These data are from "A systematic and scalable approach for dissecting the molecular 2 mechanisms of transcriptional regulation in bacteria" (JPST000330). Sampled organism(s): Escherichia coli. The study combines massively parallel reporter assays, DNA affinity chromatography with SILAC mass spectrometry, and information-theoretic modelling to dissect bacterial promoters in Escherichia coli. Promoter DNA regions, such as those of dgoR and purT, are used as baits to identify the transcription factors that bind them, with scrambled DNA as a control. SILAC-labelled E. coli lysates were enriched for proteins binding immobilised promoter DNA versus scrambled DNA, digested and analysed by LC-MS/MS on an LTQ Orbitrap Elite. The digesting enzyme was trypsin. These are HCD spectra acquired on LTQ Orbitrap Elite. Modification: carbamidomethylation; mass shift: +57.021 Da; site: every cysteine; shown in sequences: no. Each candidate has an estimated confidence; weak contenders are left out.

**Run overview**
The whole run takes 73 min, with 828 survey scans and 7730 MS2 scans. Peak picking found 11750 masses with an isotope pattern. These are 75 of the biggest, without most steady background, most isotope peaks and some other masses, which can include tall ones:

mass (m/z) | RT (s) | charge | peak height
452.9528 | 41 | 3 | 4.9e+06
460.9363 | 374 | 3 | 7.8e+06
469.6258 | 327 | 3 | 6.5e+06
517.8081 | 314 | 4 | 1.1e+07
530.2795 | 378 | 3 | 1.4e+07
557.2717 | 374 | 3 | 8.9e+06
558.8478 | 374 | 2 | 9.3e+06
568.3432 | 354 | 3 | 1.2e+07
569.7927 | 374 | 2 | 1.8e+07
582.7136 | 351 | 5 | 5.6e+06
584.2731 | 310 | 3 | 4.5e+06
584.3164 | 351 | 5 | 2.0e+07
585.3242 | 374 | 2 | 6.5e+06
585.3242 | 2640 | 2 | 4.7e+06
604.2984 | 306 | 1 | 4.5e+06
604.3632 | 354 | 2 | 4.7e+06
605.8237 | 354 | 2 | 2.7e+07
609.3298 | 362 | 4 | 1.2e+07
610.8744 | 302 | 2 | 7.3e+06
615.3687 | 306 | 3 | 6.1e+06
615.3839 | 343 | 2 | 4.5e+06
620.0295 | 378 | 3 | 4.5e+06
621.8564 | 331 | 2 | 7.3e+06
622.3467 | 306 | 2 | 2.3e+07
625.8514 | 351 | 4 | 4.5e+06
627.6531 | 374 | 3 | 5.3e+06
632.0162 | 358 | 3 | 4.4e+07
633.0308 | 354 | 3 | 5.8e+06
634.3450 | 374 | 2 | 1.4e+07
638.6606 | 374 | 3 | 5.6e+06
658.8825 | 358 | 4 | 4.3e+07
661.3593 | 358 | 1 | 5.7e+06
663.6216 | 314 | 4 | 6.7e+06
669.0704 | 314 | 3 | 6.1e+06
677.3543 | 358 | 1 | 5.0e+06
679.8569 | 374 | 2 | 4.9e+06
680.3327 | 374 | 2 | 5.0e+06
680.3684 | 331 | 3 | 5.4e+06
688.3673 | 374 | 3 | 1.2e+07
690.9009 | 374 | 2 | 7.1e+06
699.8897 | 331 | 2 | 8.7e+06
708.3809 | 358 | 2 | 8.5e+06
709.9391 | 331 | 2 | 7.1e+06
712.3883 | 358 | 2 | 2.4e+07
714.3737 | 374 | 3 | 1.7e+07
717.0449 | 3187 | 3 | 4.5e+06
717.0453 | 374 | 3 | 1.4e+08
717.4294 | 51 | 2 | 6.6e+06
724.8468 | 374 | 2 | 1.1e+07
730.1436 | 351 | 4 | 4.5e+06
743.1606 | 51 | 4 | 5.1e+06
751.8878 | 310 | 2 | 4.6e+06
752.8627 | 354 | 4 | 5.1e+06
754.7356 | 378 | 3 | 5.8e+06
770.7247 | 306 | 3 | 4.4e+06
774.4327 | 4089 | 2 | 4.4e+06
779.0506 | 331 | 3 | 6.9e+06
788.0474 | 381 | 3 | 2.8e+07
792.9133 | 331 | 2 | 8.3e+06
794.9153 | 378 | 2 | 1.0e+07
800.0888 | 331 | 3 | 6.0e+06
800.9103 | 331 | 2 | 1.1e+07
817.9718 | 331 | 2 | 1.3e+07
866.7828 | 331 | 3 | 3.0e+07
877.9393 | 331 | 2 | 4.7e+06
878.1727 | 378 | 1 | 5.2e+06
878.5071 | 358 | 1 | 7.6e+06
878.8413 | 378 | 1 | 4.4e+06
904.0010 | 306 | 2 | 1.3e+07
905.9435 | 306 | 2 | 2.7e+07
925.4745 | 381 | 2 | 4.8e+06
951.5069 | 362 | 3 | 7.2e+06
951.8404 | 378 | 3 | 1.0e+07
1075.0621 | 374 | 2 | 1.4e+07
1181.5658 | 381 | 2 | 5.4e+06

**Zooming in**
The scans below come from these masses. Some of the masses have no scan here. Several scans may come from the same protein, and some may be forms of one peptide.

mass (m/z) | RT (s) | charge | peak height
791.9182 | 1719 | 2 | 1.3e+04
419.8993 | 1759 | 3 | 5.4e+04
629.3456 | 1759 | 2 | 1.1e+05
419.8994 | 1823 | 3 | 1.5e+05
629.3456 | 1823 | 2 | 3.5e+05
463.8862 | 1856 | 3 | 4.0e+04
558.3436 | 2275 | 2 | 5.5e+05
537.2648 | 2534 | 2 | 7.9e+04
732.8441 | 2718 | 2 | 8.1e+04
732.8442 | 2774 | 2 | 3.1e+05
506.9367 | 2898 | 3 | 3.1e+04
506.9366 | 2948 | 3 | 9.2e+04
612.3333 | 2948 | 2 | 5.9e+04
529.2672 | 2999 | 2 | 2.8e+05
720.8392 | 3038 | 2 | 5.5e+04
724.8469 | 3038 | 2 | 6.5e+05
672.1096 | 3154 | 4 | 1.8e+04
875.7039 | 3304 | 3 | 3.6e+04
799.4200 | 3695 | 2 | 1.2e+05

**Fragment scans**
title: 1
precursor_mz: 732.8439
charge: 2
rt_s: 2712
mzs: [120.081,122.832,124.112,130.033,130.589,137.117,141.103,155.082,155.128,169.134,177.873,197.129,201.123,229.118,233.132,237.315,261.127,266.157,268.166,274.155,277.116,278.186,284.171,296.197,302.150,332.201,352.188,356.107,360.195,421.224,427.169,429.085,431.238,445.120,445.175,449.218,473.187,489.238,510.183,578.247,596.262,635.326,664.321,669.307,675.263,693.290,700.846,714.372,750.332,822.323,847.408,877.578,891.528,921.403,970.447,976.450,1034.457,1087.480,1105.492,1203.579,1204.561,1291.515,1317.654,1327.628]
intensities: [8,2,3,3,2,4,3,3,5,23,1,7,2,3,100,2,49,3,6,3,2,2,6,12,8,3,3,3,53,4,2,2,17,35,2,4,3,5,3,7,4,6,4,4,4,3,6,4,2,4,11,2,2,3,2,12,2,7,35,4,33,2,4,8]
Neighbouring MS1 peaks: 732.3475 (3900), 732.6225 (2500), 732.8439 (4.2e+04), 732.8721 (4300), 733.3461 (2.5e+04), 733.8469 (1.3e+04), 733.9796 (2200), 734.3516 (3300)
Fragment assignments: imm. F at 120.081; y1-18 at 137.117; int. PG at 155.082; y1 at 155.128; b2-64 at 197.129; int. VE-28 at 201.123; int. VE at 229.118; a2 at 233.132; b2 at 261.127; y2-18 at 266.157; int. FE at 277.116; y2 at 284.171; b3-64 at 296.197; int. PGF at 302.150; a3 at 332.201; b3 at 360.195; y3 at 431.238; int. PGFF at 449.218; int. VEED at 473.187; b4 at 489.238; y5 at 635.326; b6-64 at 669.307; precursor-64^2 at 700.846; y6-18 at 714.372; y7 at 847.408; b9-64 at 970.447; y8 at 976.450; b9 at 1034.457; y9-18 at 1087.480; y9 at 1105.492; y10 at 1204.561; y11 at 1317.654
Best candidate: M(ox)LVEEDPGFFEK(+8) (99%)
Source protein: Carbonic anhydrase 2 (can, P61517)

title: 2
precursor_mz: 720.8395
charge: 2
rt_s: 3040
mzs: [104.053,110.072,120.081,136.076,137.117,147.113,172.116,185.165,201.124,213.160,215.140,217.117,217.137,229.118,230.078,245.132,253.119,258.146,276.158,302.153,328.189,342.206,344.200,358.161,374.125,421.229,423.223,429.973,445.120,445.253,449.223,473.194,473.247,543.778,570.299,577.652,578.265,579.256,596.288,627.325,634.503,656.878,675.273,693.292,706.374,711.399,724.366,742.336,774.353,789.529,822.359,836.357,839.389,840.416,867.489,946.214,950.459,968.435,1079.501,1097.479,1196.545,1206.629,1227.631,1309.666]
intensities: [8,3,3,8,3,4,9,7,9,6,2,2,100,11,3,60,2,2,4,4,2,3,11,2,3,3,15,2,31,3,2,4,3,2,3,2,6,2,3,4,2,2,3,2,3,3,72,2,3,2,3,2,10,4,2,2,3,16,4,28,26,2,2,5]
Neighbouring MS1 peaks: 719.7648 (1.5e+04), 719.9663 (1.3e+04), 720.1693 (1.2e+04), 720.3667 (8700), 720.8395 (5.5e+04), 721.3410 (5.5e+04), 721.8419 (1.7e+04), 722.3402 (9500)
Fragment assignments: imm. M at 104.053; imm. F at 120.081; y1 at 147.113; int. LV-28 at 185.165; int. VE-28 at 201.124; int. LV at 213.160; a2 at 217.137; int. VE at 229.118; b2 at 245.132; y2-18 at 258.146; y2 at 276.158; b3 at 344.200; int. VEE at 358.161; y3 at 423.223; b4 at 473.247; int. PGFFE at 578.265; y6 at 724.366; y7-17 at 822.359; y7 at 839.389; y8 at 968.435; y9 at 1097.479; y10 at 1196.545
Best candidate: MLVEEDPGFFEK (99%)
Source protein: Carbonic anhydrase 2 (can, P61517)

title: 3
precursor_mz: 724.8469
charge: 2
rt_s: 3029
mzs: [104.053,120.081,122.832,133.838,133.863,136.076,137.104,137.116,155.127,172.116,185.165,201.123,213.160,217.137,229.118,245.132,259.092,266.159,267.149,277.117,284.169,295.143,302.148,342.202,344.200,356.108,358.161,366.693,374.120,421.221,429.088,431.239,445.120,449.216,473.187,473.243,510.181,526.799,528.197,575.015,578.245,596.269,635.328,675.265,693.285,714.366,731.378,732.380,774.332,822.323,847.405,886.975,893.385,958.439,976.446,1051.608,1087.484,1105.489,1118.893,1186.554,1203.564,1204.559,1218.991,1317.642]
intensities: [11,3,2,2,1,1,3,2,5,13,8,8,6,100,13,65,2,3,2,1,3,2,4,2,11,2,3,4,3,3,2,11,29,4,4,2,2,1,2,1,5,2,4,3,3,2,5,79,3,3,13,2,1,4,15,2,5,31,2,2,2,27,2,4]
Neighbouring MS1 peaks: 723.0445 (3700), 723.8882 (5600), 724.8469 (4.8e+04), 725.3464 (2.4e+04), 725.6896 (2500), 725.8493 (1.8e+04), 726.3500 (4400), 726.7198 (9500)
Compared with scan 2, the neutral mass is about 8.01 Da heavier. The peaks in common include scan 2's b2, b3 and b4. Moved by the same mass: that scan's y1 to 155.127, y2 to 284.169, y3 to 431.239, y6 to 732.380, y7 to 847.405.
Fragment assignments: imm. M at 104.053; imm. F at 120.081; y1-18 at 137.116; y1 at 155.127; int. LV-28 at 185.165; int. VE-28 at 201.123; int. LV at 213.160; a2 at 217.137; int. VE at 229.118; b2 at 245.132; int. EE at 259.092; y2-18 at 266.159; int. FF-28 at 267.149; int. FE at 277.117; y2 at 284.169; int. FF at 295.143; int. PGF at 302.148; int. LVE at 342.202; b3 at 344.200; int. EED-18 at 356.108; int. VEE at 358.161; y6^2 at 366.693; int. EED at 374.120; y3 at 431.239; int. PGFF at 449.216; int. VEED at 473.187; b4 at 473.243; y5 at 635.328; y6-18 at 714.366; y6 at 732.380; y7 at 847.405; y8-18 at 958.439; y8 at 976.446; y9-18 at 1087.484; y9 at 1105.489; y10-18 at 1186.554; y10 at 1204.559; y11 at 1317.642
Best candidate: MLVEEDPGFFEK(+8) (99%)
Source protein: Carbonic anhydrase 2 (can, P61517)

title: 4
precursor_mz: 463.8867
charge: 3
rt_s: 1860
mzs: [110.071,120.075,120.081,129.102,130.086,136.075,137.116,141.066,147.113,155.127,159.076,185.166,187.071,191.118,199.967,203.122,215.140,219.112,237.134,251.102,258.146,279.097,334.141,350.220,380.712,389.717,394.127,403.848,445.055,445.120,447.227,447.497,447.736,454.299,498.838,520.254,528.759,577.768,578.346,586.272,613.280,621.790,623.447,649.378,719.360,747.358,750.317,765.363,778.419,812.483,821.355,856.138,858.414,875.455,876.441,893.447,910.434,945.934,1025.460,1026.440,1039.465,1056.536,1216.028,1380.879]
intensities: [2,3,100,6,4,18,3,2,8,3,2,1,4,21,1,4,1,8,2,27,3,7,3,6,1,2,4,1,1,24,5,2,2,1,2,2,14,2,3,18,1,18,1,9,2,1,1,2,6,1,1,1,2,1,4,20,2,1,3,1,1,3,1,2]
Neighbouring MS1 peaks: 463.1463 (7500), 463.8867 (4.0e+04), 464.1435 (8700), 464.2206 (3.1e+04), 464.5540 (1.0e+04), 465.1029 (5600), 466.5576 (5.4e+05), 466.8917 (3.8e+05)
Fragment assignments: imm. F at 120.081; y1-18 at 129.102; y1-17 at 130.086; imm. Y at 136.075; y1 at 147.113; int. AD-28 at 159.076; int. AD at 187.071; a2 at 191.118; b2 at 219.112; int. DY-28 at 251.102; y2-17 at 258.146; int. DY at 279.097; b3 at 334.141; y6-18^2 at 380.712; y6^2 at 389.717; int. DYD at 394.127; y7^2 at 447.227; y8^2 at 528.759; y4 at 578.346; y9^2 at 586.272; y10-17^2 at 613.280; y10^2 at 621.790; y5 at 649.378; y6 at 778.419; y7 at 893.447
Best candidate: FADYDEARFQK (99%)
Source protein: 2,3,4,5-tetrahydropyridine-2,6-dicarboxylate N-succinyltransferase (dapD, Q8X8Y7)

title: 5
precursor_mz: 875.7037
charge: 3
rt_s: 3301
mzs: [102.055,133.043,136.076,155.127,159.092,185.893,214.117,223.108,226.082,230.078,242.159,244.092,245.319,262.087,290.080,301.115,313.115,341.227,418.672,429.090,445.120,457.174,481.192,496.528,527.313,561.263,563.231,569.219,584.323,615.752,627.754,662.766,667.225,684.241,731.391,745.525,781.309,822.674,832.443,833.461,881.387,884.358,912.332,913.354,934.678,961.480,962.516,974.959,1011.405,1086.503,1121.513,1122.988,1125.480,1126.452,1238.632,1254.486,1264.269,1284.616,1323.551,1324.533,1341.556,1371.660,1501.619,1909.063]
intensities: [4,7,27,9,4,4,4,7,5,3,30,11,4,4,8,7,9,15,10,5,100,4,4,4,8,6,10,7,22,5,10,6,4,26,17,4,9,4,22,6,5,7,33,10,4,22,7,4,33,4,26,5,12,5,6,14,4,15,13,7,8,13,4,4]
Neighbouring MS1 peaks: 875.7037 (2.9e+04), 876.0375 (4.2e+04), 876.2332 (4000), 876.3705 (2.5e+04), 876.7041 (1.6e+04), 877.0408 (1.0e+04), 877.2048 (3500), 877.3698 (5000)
Fragment assignments: imm. E at 102.055; imm. C(cam) at 133.043; imm. Y at 136.076; y1 at 155.127; imm. W at 159.092; int. VN at 214.117; int. NE-18 at 226.082; b2 at 230.078; y2 at 242.159; int. NE at 244.092; int. CE-28 at 262.087; int. CE at 290.080; b3 at 301.115; y3 at 341.227; y4 at 527.313; y9^2 at 561.263; b10^2 at 563.231; b5 at 569.219; y5 at 584.323; b11^2 at 627.754; b6-17 at 667.225; b6 at 684.241; y6 at 731.391; b7 at 781.309; y7 at 832.443; b8 at 912.332; y8 at 961.480; b9 at 1011.405; y9 at 1121.513; b11 at 1254.486
Best candidate: NDAMHDPMVNESYCETFGWVSK(+8) (99%)
Source protein: Phosphoribosylaminoimidazole-succinocarboxamide synthase (purC, P0A7D9)

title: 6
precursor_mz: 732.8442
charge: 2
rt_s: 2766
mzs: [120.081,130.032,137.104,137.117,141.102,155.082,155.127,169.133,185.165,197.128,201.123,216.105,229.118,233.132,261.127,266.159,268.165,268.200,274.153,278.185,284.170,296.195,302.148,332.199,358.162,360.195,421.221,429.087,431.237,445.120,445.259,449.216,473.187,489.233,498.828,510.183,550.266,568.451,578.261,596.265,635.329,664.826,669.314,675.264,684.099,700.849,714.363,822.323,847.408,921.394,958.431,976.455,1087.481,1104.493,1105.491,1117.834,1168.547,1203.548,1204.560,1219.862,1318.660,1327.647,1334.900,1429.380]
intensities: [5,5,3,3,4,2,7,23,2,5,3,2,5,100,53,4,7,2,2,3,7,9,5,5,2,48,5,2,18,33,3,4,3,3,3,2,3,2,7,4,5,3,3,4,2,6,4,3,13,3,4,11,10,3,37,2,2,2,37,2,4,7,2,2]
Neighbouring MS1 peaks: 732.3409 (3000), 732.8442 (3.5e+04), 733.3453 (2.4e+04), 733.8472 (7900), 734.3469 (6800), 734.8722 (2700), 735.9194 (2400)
The same precursor as scan 1. Recurring here: that scan's y1, y2, y3, y5, y7, y8, y9 and y10.
Fragment assignments: imm. F at 120.081; y1-18 at 137.117; int. PG at 155.082; y1 at 155.127; b2-64 at 197.128; int. VE-28 at 201.123; int. VE at 229.118; a2 at 233.132; b2 at 261.127; y2-18 at 266.159; y2 at 284.170; b3-64 at 296.195; int. PGF at 302.148; a3 at 332.199; int. VEE at 358.162; b3 at 360.195; y3 at 431.237; int. PGFF at 449.216; int. VEED at 473.187; b4 at 489.233; int. PGFFE at 578.261; y5 at 635.329; precursor-64^2 at 700.849; y6-18 at 714.363; y7 at 847.408; y8-18 at 958.431; y8 at 976.455; y9-18 at 1087.481; y9 at 1105.491; y10 at 1204.560
Best candidate: M(ox)LVEEDPGFFEK(+8) (99%)
Source protein: Carbonic anhydrase 2 (can, P61517)

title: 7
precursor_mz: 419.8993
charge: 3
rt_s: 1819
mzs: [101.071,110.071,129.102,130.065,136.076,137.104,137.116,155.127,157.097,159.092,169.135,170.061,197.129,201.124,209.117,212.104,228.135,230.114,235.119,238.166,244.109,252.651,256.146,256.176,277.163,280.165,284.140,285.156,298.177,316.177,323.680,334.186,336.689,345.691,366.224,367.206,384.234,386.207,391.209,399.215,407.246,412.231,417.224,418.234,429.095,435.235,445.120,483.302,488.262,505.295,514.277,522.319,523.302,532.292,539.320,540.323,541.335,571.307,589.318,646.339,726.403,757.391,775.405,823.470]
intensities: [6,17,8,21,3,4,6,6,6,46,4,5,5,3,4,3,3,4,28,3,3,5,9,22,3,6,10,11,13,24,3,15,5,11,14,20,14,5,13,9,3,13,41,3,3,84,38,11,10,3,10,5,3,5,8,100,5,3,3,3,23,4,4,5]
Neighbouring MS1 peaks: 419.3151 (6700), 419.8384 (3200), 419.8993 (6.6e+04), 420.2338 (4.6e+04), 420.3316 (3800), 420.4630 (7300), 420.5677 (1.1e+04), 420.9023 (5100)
Fragment assignments: imm. Q at 101.071; imm. H at 110.071; int. GV-28 at 129.102; y1-18 at 137.116; y1 at 155.127; int. GV at 157.097; imm. W at 159.092; int. PV-28 at 169.135; int. PV at 197.129; int. VT at 201.124; b4-18^2 at 209.117; int. QT-18 at 212.104; int. VQ at 228.135; int. QT at 230.114; b2 at 235.119; y2-18 at 238.166; int. WG at 244.109; int. PW-28 at 256.146; y2 at 256.176; int. PVT-18 at 280.165; int. PW at 284.140; int. GVQ at 285.156; int. PVT at 298.177; b3-18 at 316.177; b3 at 334.186; y3-18 at 366.224; y3-17 at 367.206; y3 at 384.234; y7^2 at 412.231; b4-18 at 417.224; b4 at 435.235; y4 at 483.302; b5-18 at 514.277; y5-17 at 523.302; b5 at 532.292; y5 at 540.323; y6 at 726.403
Best candidate: HPVTPWGVQTK(+8) (99%)
Source protein: Large ribosomal subunit protein uL2 (rplB, P60424)

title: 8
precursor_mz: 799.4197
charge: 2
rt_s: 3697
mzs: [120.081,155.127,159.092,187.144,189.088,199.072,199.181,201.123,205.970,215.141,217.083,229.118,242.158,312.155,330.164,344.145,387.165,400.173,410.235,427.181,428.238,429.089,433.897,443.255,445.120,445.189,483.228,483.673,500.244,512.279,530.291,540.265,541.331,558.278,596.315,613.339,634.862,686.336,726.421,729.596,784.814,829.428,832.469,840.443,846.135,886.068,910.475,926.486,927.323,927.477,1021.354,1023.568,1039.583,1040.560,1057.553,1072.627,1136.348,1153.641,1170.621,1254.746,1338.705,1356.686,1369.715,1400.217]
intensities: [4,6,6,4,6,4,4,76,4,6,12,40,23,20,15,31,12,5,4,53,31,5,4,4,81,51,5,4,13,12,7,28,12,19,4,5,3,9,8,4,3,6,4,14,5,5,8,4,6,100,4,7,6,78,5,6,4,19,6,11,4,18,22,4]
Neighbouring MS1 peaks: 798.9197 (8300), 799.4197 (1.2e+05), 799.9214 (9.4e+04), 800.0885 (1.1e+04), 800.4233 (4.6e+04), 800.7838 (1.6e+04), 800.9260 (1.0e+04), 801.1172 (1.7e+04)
Fragment assignments: y1 at 155.127; imm. W at 159.092; int. DT-28 at 189.088; int. DT-18 at 199.072; a2 at 201.123; int. DT at 217.083; b2 at 229.118; y2 at 242.158; int. IDT-18 at 312.155; int. IDT at 330.164; b3 at 344.145; int. SNNA at 387.165; y3-18 at 410.235; b4-18 at 427.181; y3 at 428.238; b4 at 445.189; y9-17^2 at 512.279; b5-18 at 540.265; y4 at 541.331; b5 at 558.278; y7 at 840.443; y8 at 927.477; y9 at 1040.560; y10 at 1153.641; b12 at 1356.686; y12 at 1369.715
Best candidate: DIDTLISNNALWSK(+8) (99%)
Source protein: Carbonic anhydrase 2 (can, P61517)

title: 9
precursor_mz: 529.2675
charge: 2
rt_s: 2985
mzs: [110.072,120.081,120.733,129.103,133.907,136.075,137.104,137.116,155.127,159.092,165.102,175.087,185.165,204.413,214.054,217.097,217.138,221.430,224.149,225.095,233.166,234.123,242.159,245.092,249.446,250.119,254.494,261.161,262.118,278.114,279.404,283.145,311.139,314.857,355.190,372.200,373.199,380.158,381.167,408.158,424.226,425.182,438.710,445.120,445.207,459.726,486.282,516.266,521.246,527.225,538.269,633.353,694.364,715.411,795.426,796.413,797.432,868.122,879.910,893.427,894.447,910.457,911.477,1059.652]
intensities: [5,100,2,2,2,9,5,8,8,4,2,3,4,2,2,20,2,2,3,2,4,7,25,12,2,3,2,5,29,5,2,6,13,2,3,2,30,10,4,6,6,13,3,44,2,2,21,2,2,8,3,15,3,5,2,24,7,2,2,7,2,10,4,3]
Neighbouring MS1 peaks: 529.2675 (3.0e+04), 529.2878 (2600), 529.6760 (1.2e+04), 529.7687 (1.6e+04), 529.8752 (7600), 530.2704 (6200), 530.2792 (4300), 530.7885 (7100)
Fragment assignments: imm. F at 120.081; imm. Y at 136.075; y1-18 at 137.116; y1 at 155.127; y2-18 at 224.149; int. FI-28 at 233.166; a2 at 234.123; y2 at 242.159; b2-17 at 245.092; int. NY-28 at 250.119; int. FI at 261.161; b2 at 262.118; int. NY at 278.114; int. YF-28 at 283.145; int. YF at 311.139; y3-18 at 355.190; y3 at 373.199; b3-17 at 408.158; int. YFI at 424.226; b3 at 425.182; y4 at 486.282; int. NYFI at 538.269; y5 at 633.353; y6 at 796.413; y7-17 at 893.427; y7 at 910.457
Best candidate: FNYFIMSK(+8) (99%)
Source protein: Phosphoribosylaminoimidazole-succinocarboxamide synthase (purC, P0A7D9)

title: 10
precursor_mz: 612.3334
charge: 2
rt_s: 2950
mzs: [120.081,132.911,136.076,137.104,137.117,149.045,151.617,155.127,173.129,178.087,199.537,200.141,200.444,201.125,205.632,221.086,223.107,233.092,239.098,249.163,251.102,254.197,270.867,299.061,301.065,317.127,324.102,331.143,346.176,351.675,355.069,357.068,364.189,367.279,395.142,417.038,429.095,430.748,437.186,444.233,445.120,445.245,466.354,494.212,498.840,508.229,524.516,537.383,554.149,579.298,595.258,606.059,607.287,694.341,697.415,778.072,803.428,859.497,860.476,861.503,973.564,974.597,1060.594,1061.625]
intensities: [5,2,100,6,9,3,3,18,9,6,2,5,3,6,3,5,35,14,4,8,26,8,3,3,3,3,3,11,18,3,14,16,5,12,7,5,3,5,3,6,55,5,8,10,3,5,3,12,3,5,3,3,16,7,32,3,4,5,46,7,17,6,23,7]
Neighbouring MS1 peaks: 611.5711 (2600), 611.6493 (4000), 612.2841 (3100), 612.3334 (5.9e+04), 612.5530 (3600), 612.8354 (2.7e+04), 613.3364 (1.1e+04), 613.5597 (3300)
Fragment assignments: imm. Y at 136.076; y1-18 at 137.117; y1 at 155.127; int. SL-28 at 173.129; int. SL at 201.125; a2 at 223.107; b2-18 at 233.092; b2 at 251.102; y2 at 254.197; int. YC at 324.102; int. CAV at 331.143; b3-18 at 346.176; b3 at 364.189; y3 at 367.279; int. YCA at 395.142; y7^2 at 430.748; int. LYC at 437.186; y4 at 466.354; y5 at 537.383; y6 at 697.415; y7 at 860.476; y8 at 973.564; y9 at 1060.594
Best candidate: YSLYCAVIVK(+8) (99%)
Source protein: 2,3,4,5-tetrahydropyridine-2,6-dicarboxylate N-succinyltransferase (dapD, Q8X8Y7)

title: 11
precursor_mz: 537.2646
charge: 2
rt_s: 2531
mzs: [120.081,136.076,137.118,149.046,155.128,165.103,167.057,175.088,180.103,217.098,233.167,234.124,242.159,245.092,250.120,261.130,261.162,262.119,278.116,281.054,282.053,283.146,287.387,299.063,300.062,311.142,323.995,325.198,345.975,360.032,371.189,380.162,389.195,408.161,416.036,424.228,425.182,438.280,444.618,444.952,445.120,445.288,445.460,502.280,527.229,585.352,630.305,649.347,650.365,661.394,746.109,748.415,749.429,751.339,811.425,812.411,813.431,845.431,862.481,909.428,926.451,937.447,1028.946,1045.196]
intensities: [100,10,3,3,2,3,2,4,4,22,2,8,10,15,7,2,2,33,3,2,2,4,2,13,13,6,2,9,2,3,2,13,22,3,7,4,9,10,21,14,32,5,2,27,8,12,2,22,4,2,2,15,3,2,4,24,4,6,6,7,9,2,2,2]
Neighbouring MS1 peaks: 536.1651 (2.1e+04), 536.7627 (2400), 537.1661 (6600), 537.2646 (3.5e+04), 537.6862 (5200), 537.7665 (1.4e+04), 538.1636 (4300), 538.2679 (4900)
Relative to scan 9, this peptide measures about 15.99 Da heavier. Recurring here: that scan's b2, b3, y1 and y2. Moved by the same mass: that scan's y3 to 389.195, y4 to 502.280, y5 to 649.347, y6 to 812.411, y7 to 926.451.
Fragment assignments: imm. F at 120.081; imm. Y at 136.076; y1-18 at 137.118; y1 at 155.128; int. FI-28 at 233.167; a2 at 234.124; y2 at 242.159; b2-17 at 245.092; int. NY-28 at 250.120; int. FI at 261.162; b2 at 262.119; int. NY at 278.116; int. YF-28 at 283.146; int. YF at 311.142; y3-64 at 325.198; y3 at 389.195; b3 at 425.182; y4-64 at 438.280; y4 at 502.280; y5-64 at 585.352; y5 at 649.347; y6-64 at 748.415; y6 at 812.411; y7-17 at 909.428; y7 at 926.451
Best candidate: FNYFIM(ox)SK(+8) (99%)
Source protein: Phosphoribosylaminoimidazole-succinocarboxamide synthase (purC, P0A7D9)

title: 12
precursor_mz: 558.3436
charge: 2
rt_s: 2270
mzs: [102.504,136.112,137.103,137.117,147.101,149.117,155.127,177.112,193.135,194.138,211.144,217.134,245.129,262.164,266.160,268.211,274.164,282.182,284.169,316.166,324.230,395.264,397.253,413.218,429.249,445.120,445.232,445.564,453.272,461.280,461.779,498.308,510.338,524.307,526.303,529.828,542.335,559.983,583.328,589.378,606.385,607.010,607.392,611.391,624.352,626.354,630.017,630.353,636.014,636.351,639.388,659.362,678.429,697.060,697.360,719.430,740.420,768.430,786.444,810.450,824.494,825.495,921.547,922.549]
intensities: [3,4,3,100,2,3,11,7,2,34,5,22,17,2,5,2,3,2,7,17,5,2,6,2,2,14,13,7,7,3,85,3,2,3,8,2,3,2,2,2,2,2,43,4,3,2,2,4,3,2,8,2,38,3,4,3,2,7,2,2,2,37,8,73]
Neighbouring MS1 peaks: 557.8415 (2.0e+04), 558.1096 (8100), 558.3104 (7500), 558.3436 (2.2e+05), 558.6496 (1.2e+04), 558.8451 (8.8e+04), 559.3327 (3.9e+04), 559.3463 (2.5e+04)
Fragment assignments: y1-18 at 137.117; y1 at 155.127; b2-17 at 177.112; b2 at 194.138; int. PL at 211.144; int. PF-28 at 217.134; int. PF at 245.129; y2-18 at 266.160; b3-17 at 274.164; int. APL at 282.182; y2 at 284.169; int. PFA at 316.166; int. PLL at 324.230; int. APLL at 395.264; y3 at 397.253; int. PFAP at 413.218; int. FAPL at 429.249; int. PLLE at 453.272; y8^2 at 461.779; y4 at 510.338; int. PFAPL at 526.303; y9^2 at 529.828; y5-18 at 589.378; y5 at 607.392; int. PFAPLL at 639.388; y6 at 678.429; b7 at 719.430; y7 at 825.495; y8 at 922.549
Best candidate: GK(+8)PFAPLLEK(+8) (99%)
Source protein: Large ribosomal subunit protein uL2 (rplB, P60424)

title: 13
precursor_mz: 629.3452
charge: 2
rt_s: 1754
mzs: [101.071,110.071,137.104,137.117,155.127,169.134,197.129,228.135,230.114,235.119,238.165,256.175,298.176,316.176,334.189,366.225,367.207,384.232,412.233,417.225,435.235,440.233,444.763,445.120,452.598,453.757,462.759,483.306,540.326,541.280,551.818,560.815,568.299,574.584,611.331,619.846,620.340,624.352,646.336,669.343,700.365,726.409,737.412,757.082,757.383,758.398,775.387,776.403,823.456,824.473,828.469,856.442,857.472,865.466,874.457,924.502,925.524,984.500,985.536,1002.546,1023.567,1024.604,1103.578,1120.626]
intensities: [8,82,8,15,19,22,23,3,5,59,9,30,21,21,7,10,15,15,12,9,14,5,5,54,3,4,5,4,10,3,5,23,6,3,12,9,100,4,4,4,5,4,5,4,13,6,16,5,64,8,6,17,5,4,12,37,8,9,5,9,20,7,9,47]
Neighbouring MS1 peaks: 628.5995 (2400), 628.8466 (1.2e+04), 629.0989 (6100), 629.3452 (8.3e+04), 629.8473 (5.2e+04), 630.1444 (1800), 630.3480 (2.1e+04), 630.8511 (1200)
Same neutral mass as scan 7, in a different charge state. The peaks in common include scan 7's b4, y1, y2, y3, y4, y5, y6 and y7^2.
Fragment assignments: imm. Q at 101.071; imm. H at 110.071; y1-18 at 137.117; y1 at 155.127; int. PV-28 at 169.134; int. PV at 197.129; int. VQ at 228.135; int. QT at 230.114; b2 at 235.119; y2-18 at 238.165; y2 at 256.175; int. PVT at 298.176; b3-18 at 316.176; b3 at 334.189; y3-18 at 366.225; y3-17 at 367.207; y3 at 384.232; y7^2 at 412.233; b4-18 at 417.225; b4 at 435.235; int. PWGV at 440.233; y8-18^2 at 453.757; y8^2 at 462.759; y4 at 483.306; y5 at 540.326; y10-18^2 at 551.818; y10^2 at 560.815; precursor-18^2 at 620.340; b6-18 at 700.365; y6 at 726.409; b7-18 at 757.383; b7 at 775.387; y7 at 823.456; b8-18 at 856.442; b8 at 874.457; y8 at 924.502; b9-18 at 984.500; y9 at 1023.567; b10 at 1103.578; y10 at 1120.626
Best candidate: HPVTPWGVQTK(+8) (99%)
Source protein: Large ribosomal subunit protein uL2 (rplB, P60424)

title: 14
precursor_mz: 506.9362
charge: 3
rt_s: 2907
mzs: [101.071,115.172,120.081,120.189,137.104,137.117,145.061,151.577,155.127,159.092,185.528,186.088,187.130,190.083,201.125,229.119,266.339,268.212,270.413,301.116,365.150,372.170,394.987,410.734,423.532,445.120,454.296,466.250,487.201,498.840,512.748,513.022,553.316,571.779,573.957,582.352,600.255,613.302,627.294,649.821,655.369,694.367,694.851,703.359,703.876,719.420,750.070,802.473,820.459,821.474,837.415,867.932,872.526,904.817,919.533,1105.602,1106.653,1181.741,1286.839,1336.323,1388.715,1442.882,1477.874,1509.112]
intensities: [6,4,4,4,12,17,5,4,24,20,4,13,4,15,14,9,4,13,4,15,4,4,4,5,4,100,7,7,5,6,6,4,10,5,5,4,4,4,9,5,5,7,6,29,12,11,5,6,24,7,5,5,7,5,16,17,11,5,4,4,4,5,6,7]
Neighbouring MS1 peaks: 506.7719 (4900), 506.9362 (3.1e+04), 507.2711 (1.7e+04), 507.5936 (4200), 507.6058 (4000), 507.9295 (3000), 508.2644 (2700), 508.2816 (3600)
Fragment assignments: imm. Q at 101.071; y1-18 at 137.117; y1 at 155.127; imm. W at 159.092; a2 at 201.125; b2 at 229.119; y2 at 268.212; int. DGQ at 301.116; int. GQW at 372.170; y6^2 at 410.734; y3 at 454.296; y8^2 at 553.316; y4 at 582.352; y11-18^2 at 694.367; y11-17^2 at 694.851; y11^2 at 703.359; y5 at 719.420; y6 at 820.459; y7 at 919.533; y8 at 1105.602
Best candidate: IDGQWVTHQWLK(+8) (99%)
Source protein: 2,3,4,5-tetrahydropyridine-2,6-dicarboxylate N-succinyltransferase (dapD, Q8X8Y7)

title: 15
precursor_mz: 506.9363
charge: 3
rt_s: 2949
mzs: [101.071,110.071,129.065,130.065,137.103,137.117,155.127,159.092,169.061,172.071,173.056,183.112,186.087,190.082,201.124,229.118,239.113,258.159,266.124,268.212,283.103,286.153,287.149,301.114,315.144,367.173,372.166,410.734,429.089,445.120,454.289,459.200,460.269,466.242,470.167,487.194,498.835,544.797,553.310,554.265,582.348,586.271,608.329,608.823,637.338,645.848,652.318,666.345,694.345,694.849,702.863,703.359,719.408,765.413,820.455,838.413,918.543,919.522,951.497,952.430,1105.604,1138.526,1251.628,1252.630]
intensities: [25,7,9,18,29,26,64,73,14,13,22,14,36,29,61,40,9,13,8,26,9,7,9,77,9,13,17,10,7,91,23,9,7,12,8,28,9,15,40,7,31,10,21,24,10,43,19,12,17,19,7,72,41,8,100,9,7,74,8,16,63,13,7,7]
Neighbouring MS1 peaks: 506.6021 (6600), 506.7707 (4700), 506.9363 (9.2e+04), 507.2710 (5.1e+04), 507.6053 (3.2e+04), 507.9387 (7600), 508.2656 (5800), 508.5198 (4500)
Same precursor as scan 14. Shared peaks include scan 14's y4, y5, y6, y6^2, y7, y8, y8^2 and y11^2.
Fragment assignments: imm. Q at 101.071; imm. H at 110.071; y1-18 at 137.117; y1 at 155.127; imm. W at 159.092; int. DG at 173.056; int. GQ at 186.087; a2 at 201.124; b2 at 229.118; int. TH at 239.113; int. WV-28 at 258.159; int. HQ at 266.124; y2 at 268.212; int. WV at 286.153; int. QW-28 at 287.149; int. DGQ at 301.114; int. QW at 315.144; int. THQ at 367.173; int. GQW at 372.166; y6^2 at 410.734; y3 at 454.289; y7^2 at 460.269; int. VTHQ at 466.242; int. DGQW at 487.194; y8-17^2 at 544.797; y8^2 at 553.310; y4 at 582.348; y9-18^2 at 608.329; y9-17^2 at 608.823; y10-17^2 at 637.338; y10^2 at 645.848; y11-18^2 at 694.345; y11-17^2 at 694.849; y11^2 at 703.359; y5 at 719.408; y6 at 820.455; y7 at 919.522; y8 at 1105.604
Best candidate: IDGQWVTHQWLK(+8) (99%)
Source protein: 2,3,4,5-tetrahydropyridine-2,6-dicarboxylate N-succinyltransferase (dapD, Q8X8Y7)

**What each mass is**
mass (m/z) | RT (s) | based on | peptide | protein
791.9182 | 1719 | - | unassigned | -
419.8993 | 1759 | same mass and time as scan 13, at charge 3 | HPVTPWGVQTK(+8) | rplB
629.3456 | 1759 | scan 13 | HPVTPWGVQTK(+8) | rplB
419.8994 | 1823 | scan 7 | HPVTPWGVQTK(+8) | rplB
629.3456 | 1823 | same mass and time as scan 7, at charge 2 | HPVTPWGVQTK(+8) | rplB
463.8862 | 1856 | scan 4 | FADYDEARFQK | dapD
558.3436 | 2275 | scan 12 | GK(+8)PFAPLLEK(+8) | rplB
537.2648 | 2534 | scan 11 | FNYFIM(ox)SK(+8) | purC
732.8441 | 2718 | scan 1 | M(ox)LVEEDPGFFEK(+8) | can
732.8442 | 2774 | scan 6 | M(ox)LVEEDPGFFEK(+8) | can
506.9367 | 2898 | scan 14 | IDGQWVTHQWLK(+8) | dapD
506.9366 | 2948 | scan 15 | IDGQWVTHQWLK(+8) | dapD
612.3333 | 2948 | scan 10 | YSLYCAVIVK(+8) | dapD
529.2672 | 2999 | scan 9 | FNYFIMSK(+8) | purC
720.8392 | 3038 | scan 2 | MLVEEDPGFFEK | can
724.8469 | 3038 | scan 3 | MLVEEDPGFFEK(+8) | can
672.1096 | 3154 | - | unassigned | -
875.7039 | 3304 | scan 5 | NDAMHDPMVNESYCETFGWVSK(+8) | purC
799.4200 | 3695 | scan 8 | DIDTLISNNALWSK(+8) | can

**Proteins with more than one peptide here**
- Scans 1, 2, 3, 6 and 8: 2 peptides of Carbonic anhydrase 2 (can, P61517). These scans cover residues 3-28 of its 220 residues.
- Scans 4, 10, 14 and 15: 3 peptides of 2,3,4,5-tetrahydropyridine-2,6-dicarboxylate N-succinyltransferase (dapD, Q8X8Y7). These scans cover residues 49-60, 90-100 and 245-254 of its 274 residues.
- Scans 5, 9 and 11: 2 peptides of Phosphoribosylaminoimidazole-succinocarboxamide synthase (purC, P0A7D9). These scans cover residues 53-60 and 124-145 of its 237 residues.
- Scans 7, 12 and 13: 2 peptides of Large ribosomal subunit protein uL2 (rplB, P60424). These scans cover residues 27-36 and 243-253 of its 273 residues.